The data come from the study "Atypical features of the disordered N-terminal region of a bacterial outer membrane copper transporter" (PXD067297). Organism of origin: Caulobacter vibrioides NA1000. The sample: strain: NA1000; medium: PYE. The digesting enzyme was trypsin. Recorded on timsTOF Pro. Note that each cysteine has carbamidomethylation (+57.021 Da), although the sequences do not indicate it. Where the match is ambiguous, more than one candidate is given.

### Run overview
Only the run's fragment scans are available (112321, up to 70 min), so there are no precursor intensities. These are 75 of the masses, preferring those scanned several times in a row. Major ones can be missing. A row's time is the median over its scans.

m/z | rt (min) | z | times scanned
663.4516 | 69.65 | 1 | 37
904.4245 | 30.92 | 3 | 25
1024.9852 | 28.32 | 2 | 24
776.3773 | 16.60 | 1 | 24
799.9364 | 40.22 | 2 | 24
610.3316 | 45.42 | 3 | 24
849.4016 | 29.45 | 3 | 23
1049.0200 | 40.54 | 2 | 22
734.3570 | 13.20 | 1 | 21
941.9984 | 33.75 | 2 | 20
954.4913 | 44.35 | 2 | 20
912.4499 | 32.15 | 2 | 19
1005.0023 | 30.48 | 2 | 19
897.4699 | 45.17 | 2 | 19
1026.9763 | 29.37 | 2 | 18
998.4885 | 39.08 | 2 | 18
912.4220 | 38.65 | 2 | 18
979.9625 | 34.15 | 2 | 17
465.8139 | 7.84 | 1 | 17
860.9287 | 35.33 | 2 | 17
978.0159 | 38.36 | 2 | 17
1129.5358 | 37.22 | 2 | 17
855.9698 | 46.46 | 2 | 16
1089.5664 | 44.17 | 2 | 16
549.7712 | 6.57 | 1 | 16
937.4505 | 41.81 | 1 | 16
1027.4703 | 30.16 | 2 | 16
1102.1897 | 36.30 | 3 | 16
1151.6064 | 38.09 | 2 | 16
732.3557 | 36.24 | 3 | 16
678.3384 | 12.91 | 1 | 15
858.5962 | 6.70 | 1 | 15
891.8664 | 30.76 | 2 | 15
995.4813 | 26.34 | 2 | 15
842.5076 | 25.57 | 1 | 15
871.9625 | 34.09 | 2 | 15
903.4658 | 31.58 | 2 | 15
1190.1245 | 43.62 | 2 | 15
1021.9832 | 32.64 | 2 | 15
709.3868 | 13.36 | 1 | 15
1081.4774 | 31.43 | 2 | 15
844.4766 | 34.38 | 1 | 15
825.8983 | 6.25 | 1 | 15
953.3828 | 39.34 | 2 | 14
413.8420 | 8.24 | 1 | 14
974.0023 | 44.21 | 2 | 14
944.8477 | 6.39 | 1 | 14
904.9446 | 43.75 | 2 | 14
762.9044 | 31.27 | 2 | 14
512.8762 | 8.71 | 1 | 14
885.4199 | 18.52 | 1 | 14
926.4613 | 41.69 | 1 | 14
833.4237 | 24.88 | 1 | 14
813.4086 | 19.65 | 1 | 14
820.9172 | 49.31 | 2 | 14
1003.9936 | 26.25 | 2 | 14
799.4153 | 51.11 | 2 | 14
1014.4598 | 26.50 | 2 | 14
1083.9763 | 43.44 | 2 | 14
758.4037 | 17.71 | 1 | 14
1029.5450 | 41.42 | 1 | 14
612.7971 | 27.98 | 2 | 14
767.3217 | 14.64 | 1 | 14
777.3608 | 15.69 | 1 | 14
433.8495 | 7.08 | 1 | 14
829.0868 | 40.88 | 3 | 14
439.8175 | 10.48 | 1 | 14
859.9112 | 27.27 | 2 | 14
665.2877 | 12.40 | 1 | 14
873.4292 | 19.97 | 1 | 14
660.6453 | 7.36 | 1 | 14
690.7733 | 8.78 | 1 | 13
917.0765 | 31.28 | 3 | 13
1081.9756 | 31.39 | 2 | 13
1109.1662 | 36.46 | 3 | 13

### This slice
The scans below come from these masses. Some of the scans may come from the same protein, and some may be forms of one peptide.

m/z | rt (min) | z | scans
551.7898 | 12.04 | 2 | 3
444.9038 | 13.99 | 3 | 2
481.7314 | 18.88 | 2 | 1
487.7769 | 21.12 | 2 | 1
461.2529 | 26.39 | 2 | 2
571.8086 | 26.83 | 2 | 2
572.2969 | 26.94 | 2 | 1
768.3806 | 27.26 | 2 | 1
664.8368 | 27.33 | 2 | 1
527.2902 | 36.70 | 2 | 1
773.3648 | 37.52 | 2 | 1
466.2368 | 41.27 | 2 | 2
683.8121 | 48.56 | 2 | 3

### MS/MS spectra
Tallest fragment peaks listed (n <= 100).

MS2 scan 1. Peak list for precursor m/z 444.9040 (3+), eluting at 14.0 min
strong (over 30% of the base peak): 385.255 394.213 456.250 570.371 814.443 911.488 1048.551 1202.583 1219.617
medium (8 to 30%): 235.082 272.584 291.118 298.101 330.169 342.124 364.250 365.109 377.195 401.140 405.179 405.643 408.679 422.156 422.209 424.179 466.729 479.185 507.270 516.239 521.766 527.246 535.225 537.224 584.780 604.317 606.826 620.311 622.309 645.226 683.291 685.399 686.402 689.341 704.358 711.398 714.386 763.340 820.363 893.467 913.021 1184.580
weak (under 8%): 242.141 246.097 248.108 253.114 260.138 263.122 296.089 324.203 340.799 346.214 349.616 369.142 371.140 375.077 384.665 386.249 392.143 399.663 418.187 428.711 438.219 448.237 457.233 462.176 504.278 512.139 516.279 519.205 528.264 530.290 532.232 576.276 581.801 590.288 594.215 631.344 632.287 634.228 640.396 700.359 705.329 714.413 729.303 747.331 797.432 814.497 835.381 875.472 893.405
Proposed peptide: LGNHPEDGKPIR (confident, 99%)
Source protein: DNA topoisomerase 1 (topA, A0A0H3CA12)
Fragment assignments:
y3 385.255
y8 911.488
y11 1219.617
y7 814.443
y11-NH3 1202.583
y8 2+ 456.250
y5 570.371
y9 1048.551
internal PEDGK 527.246
b7 763.340
b8 820.363
y6 685.399
b4 422.209
internal HPED 479.185
y10 2+ 581.801
b5 2+ 260.138

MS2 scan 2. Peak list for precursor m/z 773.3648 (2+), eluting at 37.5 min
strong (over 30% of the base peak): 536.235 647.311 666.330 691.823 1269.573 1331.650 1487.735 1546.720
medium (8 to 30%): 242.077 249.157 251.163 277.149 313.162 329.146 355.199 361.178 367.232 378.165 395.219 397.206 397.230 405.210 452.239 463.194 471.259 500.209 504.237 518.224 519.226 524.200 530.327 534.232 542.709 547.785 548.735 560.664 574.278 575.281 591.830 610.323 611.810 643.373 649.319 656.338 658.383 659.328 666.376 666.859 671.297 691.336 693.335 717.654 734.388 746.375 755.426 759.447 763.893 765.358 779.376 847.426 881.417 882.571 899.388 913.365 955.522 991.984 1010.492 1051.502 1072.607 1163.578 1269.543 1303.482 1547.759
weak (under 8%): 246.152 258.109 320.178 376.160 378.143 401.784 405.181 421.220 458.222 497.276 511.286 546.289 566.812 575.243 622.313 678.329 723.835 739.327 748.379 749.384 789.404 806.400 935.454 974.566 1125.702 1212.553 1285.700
Proposed peptide: YLGSDYTVLASYGH (confident, 99%)
Source protein: DNA topoisomerase 1 (topA, A0A0H3CA12)
Fragment assignments:
y12 1269.573
y6 647.311
y13 2+ 691.823
b5 536.235
y4 463.194
y8 847.426
y7 746.375
y5 534.232
a2 249.157
y9 1010.492
b2 277.149
b5-H2O 518.224
y11 1212.553
y3 376.160

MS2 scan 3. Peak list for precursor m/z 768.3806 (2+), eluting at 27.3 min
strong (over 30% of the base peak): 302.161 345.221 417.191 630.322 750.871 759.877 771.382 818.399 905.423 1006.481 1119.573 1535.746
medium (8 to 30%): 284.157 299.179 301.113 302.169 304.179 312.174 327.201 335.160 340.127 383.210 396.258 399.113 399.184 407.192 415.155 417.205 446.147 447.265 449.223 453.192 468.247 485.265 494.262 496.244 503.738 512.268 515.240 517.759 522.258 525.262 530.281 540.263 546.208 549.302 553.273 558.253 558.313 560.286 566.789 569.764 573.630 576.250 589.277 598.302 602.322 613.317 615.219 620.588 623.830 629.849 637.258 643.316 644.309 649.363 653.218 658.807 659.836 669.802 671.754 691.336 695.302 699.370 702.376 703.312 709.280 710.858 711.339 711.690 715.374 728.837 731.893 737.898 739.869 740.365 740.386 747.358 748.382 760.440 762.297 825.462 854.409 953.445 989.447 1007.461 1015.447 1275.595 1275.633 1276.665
Proposed peptide: TTVDLTSADGQ(deam)TGLR (probable, 90%)
Source protein: DNA topoisomerase 1 (topA, A0A0H3CA12)
Fragment assignments:
y10 1006.481
y9 905.423
p 1535.746
b4 417.191
p-NH3 2+ 759.877
y3 345.221
b8-H2O 771.382
y11 1119.573
y8 818.399
y10-NH3 989.447
b4-H2O 399.184
y10 2+ 503.738
b3-H2O 284.157
b6-H2O 613.317
b5-H2O 512.268
b3 302.169
b5 530.281
y11 2+ 560.286
y13-NH3 2+ 658.807
y7 747.358

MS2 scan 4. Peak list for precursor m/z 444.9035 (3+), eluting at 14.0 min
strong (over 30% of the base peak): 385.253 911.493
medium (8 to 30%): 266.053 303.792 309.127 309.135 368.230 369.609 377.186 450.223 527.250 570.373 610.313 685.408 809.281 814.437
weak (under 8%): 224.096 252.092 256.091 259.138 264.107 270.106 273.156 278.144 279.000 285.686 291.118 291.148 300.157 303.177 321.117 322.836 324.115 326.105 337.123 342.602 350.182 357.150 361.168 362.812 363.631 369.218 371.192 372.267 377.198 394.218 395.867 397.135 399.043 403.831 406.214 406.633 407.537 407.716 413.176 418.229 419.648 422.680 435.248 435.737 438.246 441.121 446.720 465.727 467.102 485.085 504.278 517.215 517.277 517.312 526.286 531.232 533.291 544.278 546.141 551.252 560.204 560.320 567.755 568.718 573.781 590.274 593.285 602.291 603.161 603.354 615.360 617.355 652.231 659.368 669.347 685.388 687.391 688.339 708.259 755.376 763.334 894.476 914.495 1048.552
Same precursor as scan 1 and at about the same time. Shared peaks include scan 1's b7, y3, y5, y6, y7, y8 and y9.
Proposed peptide: LGNHPEDGKPIR (confident, 99%)
Source protein: DNA topoisomerase 1 (topA, A0A0H3CA12)
Fragment assignments:
y3 385.253
y8 911.493
y7 814.437
y11 2+ 610.313
y5 570.373
y3-NH3 368.230
y6 685.408
b7 763.334
b9-H2O 2+ 465.727
y8-NH3 894.476
y5 2+ 285.686
y9 1048.552

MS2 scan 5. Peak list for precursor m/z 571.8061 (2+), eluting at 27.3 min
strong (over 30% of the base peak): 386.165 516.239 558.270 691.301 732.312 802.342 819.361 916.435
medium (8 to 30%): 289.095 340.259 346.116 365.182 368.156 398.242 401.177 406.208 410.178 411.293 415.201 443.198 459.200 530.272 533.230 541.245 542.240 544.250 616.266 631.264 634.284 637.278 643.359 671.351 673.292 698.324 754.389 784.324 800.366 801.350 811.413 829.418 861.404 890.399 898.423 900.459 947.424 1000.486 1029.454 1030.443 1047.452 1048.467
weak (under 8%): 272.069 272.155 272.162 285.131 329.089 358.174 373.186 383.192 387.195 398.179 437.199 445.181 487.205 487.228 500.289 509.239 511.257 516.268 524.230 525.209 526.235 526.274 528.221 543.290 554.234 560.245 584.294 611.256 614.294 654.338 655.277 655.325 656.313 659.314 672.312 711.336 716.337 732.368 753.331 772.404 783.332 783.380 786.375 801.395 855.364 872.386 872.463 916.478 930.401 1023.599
Proposed peptide: LILATDPDRE (confident, 99%)
Source protein: DNA topoisomerase 1 (topA, A0A0H3CA12)
Fragment assignments:
y8 916.435
y4 516.239
y6 732.312
y8-H2O 898.423
y3-H2O 401.177
y5 631.264
b4 411.293
b3 340.259

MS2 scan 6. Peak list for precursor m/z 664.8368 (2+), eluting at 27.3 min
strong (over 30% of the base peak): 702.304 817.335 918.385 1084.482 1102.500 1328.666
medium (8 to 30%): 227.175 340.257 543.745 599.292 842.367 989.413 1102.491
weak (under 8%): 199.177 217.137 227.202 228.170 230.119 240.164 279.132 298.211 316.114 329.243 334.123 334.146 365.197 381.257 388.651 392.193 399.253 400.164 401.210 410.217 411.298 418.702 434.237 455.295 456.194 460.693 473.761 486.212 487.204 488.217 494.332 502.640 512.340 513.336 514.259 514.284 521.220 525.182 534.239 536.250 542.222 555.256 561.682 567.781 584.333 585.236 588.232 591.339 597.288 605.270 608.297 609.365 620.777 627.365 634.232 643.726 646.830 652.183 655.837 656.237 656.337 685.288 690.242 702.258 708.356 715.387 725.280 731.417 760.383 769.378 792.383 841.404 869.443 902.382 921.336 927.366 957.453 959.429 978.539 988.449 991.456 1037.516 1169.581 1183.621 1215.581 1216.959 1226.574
Compared with scan 5, the neutral mass is about 186.06 Da heavier. The peaks in common include that scan's b3 and b4. Shifted by that mass: scan 5's y4 to 702.304 (y6 here), y5 to 817.335 (y7 here), y6 to 918.385 (y8 here), y8 to 1102.500 (y10 here).
Proposed peptide: LILATDPDREGE (confident, 99%)
Source protein: DNA topoisomerase 1 (topA, A0A0H3CA12)
Fragment assignments:
y10 1102.500
y6 702.304
y8 918.385
y7 817.335
p 1328.666
y10-H2O 1084.482
y9 989.413
b3 340.257
b2 227.175
y11-H2O 2+ 599.292
p-H2O 2+ 13C 656.337
p-H2O 2+ 655.837
b6 627.365
b5-H2O 494.332
y11 2+ 608.297
internal ILA 298.211
b4 411.298
y11 1215.581
y9-H2O 2+ 486.212
y3 334.123
y3-H2O 316.114
y7-H2O 2+ 400.164
y6-NH3 685.288
b9-NH3 978.539
y5-NH3 588.232
a2 199.177
b5 512.340
b6-H2O 609.365

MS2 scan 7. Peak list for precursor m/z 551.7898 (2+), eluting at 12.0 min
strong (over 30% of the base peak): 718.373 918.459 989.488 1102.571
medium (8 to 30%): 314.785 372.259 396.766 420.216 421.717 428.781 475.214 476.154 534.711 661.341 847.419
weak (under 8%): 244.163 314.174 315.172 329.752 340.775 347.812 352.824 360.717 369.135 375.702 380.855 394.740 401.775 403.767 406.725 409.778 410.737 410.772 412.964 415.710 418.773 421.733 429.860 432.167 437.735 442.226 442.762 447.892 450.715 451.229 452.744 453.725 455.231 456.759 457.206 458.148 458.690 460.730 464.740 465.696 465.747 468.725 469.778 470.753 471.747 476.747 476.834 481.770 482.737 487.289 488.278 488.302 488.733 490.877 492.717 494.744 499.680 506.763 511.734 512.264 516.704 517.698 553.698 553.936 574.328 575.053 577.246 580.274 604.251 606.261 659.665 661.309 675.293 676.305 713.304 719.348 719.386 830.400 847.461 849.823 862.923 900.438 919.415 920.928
Proposed peptide: LAAEGSSDKPK (confident, 99%)
Source protein: DNA topoisomerase 1 (topA, A0A0H3CA12)
Fragment assignments:
p 1102.571
y10 989.488
y9 918.459
y7 718.373
y8 847.419
y3 372.259
y6 661.341
b5 442.226
y9-H2O 900.438
b8-H2O 713.304
y2 244.163
y4 487.289
y5 574.328
y8-NH3 830.400

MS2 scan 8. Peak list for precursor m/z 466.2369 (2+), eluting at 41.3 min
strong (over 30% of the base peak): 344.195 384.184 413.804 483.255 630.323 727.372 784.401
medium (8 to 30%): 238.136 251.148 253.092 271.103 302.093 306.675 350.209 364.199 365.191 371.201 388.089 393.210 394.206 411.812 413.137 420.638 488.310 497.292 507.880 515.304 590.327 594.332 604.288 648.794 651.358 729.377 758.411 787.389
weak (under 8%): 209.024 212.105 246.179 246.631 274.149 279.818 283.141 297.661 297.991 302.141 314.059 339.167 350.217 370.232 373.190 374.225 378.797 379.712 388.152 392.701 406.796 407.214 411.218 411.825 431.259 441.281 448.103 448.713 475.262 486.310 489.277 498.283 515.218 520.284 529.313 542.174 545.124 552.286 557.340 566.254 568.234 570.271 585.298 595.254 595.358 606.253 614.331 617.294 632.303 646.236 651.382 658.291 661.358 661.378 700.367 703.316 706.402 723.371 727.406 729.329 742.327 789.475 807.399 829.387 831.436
Proposed peptide: FGPFVLHD (confident, 99%)
Source protein: DNA topoisomerase 1 (topA, A0A0H3CA12)
Fragment assignments:
y5 630.323
y6 727.372
y3 384.184
y7 784.401
y4 483.255
internal PFV 344.195
y2 271.103
y2-H2O 253.092
y6 2+ 364.199
y7 2+ 392.701
internal VLH 350.217
b6 661.378

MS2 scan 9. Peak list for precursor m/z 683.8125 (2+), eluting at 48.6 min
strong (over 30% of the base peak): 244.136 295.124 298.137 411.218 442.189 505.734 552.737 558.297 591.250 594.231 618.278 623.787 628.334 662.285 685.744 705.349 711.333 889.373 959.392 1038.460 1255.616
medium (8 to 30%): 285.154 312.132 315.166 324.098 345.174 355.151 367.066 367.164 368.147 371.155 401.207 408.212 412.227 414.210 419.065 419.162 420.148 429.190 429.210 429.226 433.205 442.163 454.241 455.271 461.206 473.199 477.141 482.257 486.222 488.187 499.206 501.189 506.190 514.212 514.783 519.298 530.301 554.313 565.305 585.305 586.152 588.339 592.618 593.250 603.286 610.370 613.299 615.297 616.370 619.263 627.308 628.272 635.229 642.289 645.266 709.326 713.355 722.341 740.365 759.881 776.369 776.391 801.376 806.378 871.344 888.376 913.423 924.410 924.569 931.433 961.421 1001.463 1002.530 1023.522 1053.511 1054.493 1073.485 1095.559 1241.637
Proposed peptide: TDGVSMAPEAIFE (likely, 70%); else none of these (unlikely, 30%)
Source protein: DNA topoisomerase 1 (topA, A0A0H3CA12), if the peptide is right
Fragment assignments:
y2 295.124
b6 591.250
b7 662.285
y6 705.349
b5-H2O 442.189
y3 408.212
b9 888.376
b11-H2O 1054.493
y7 776.391

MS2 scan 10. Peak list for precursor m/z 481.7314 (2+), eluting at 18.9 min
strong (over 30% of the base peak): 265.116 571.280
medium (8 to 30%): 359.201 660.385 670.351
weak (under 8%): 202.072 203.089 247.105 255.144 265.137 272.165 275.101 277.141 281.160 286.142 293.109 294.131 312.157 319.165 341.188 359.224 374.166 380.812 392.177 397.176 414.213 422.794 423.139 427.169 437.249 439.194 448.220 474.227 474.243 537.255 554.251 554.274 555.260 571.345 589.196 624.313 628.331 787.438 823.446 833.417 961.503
Proposed peptide: EYVPDSPR (confident, 99%)
Source protein: DNA topoisomerase 1 (topA, A0A0H3CA12)
Fragment assignments:
y5 571.280
a2 265.116
y6 670.351
y3 359.201
b2 293.109
y5 2+ 286.142
b2-H2O 275.101
y4 474.227
y7 833.417
y2-NH3 255.144
y5-NH3 554.251
y5-H2O 2+ 277.141
y2 272.165
b3 392.177
y3-H2O 341.188
b3-H2O 374.166

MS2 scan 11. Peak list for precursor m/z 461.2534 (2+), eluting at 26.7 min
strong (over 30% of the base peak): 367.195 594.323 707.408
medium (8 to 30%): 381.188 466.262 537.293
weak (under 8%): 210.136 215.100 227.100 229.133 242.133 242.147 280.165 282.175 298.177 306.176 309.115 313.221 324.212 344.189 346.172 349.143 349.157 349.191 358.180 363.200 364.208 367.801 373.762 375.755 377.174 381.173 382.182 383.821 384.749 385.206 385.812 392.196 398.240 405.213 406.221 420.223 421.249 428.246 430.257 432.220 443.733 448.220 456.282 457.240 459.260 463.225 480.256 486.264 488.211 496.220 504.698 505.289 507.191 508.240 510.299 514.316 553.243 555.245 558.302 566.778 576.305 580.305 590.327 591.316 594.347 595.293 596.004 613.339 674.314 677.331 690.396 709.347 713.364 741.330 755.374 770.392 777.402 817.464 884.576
Proposed peptide: DVIGAVYGK (confident, 99%)
Source protein: DNA topoisomerase 1 (topA, A0A0H3CA12)
Fragment assignments:
y6 594.323
y7 707.408
y3 367.195
y5 537.293
y4 466.262
internal IGA 242.147
b4 385.206
b2 215.100
y7-NH3 690.396

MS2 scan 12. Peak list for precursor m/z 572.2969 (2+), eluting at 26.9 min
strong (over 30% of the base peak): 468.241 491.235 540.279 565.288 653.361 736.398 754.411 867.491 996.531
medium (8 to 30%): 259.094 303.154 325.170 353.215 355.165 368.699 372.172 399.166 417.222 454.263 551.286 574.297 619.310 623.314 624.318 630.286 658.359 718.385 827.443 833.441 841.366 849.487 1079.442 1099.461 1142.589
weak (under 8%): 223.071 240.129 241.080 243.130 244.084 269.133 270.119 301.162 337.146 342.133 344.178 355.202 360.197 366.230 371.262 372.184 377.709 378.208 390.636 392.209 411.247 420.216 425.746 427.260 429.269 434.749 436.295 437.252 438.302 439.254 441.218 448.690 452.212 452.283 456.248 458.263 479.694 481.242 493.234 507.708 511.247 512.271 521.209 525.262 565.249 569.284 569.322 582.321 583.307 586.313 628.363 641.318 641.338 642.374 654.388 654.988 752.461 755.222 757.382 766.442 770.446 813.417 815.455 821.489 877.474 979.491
Proposed peptide: GKDPAAITLEE (confident, 99%)
Source protein: DNA topoisomerase 1 (topA, A0A0H3CA12)
Fragment assignments:
b7 653.361
b8 754.411
b8-H2O 736.398
b10 996.531
b6 540.279
b9 867.491
y4 491.235
y2-H2O 259.094
b9-H2O 849.487
b8-H2O 2+ 368.699
y3-H2O 372.172
internal DPAA 355.165
b5-NH3 452.212
y5-H2O 586.313
b8 2+ 377.709

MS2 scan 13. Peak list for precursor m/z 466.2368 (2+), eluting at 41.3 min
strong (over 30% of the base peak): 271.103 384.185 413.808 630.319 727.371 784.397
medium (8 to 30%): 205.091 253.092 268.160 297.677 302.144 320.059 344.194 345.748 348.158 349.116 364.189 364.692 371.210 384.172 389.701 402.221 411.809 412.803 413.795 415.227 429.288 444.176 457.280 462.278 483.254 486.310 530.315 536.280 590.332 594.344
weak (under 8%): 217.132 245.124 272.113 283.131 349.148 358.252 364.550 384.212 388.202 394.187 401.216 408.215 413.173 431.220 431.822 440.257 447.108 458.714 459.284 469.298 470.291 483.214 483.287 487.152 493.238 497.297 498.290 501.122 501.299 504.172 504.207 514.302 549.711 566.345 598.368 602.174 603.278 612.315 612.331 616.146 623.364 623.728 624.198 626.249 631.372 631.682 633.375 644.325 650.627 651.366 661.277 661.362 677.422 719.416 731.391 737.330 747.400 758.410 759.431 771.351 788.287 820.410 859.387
Same precursor as scan 8 and at about the same time. The peaks in common include scan 8's y2, y3, y4, y5, y6, y6 2+ and y7.
Proposed peptide: FGPFVLHD (confident, 99%)
Source protein: DNA topoisomerase 1 (topA, A0A0H3CA12)
Fragment assignments:
y5 630.319
y2 271.103
y7 784.397
y6 727.371
y3 384.185
y4 483.254
b3 302.144
y6 2+ 364.189
internal PFVL 457.280
internal PFV 344.194
y2-H2O 253.092
internal GPFV 401.216
y5-H2O 612.315
a6 633.375
b6 661.362

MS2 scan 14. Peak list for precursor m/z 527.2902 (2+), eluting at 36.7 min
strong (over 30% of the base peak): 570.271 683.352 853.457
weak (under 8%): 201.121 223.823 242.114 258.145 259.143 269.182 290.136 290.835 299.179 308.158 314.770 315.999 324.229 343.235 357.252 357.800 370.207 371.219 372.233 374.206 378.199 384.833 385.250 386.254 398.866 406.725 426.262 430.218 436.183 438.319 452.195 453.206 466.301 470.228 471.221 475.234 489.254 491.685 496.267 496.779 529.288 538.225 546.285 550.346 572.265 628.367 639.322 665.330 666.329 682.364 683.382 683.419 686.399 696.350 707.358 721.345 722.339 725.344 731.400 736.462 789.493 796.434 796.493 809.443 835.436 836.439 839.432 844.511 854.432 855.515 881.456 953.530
Proposed peptide: TVGLITYMR (confident, 98%)
Source protein: DNA topoisomerase 1 (topA, A0A0H3CA12)
Fragment assignments:
y7 853.457
y4 570.271
y5 683.352
b2 201.121
y7-NH3 836.439
y6 796.434
y5-NH3 666.329
y3-NH3 452.195
b5-H2O 466.301
internal ITY 378.199
b3 258.145
y7-H2O 835.436

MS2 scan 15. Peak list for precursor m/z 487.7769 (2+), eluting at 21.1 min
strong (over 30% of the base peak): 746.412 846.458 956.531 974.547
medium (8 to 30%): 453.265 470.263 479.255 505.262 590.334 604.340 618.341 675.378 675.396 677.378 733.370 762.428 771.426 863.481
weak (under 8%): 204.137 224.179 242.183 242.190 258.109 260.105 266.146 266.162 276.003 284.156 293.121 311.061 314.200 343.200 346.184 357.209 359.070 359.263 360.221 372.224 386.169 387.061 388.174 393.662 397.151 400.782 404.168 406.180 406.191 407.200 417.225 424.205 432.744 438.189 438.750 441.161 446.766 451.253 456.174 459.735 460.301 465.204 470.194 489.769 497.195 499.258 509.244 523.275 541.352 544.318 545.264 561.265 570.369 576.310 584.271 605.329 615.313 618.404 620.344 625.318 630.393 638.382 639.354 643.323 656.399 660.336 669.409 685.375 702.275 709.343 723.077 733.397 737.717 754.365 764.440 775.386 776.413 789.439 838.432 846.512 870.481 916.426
Proposed peptide: KLDLVSDGK (confident, 99%)
Source protein: DNA topoisomerase 1 (topA, A0A0H3CA12)
Fragment assignments:
p 974.547
y8 846.458
y6 618.341
b7 771.426
y7 733.370
y5 505.262
b4-NH3 453.265
b3 357.209
y4 406.191
b6 656.399
b2 242.183
b2-H2O 224.179
y2 204.137
b6-H2O 638.382

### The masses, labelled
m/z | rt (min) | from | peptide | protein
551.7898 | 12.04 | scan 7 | LAAEGSSDKPK | topA
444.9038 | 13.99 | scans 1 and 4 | LGNHPEDGKPIR | topA
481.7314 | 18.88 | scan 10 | EYVPDSPR | topA
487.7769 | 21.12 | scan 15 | KLDLVSDGK | topA
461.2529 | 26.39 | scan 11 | DVIGAVYGK | topA
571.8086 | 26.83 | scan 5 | LILATDPDRE | topA
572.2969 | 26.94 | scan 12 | GKDPAAITLEE | topA
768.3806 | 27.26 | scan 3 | TTVDLTSADGQ(deam)TGLR | topA
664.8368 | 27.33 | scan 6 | LILATDPDREGE | topA
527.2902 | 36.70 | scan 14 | TVGLITYMR | topA
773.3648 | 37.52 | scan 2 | YLGSDYTVLASYGH | topA
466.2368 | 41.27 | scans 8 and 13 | FGPFVLHD | topA
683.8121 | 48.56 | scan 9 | TDGVSMAPEAIFE (uncertain) | topA, if the peptide is right

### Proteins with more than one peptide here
- Scans 1, 2, 3, 4, 5, 6, 7, 8, 10, 11, 12, 13, 14 and 15: 12 peptides of DNA topoisomerase 1 (topA, A0A0H3CA12). These scans cover residues 18-31, 75-86, 296-304, 320-336, 394-408, 537-545, 672-682, 727-734, 779-790 and 812-822 of its 899 residues. Scan 9 may belong here too.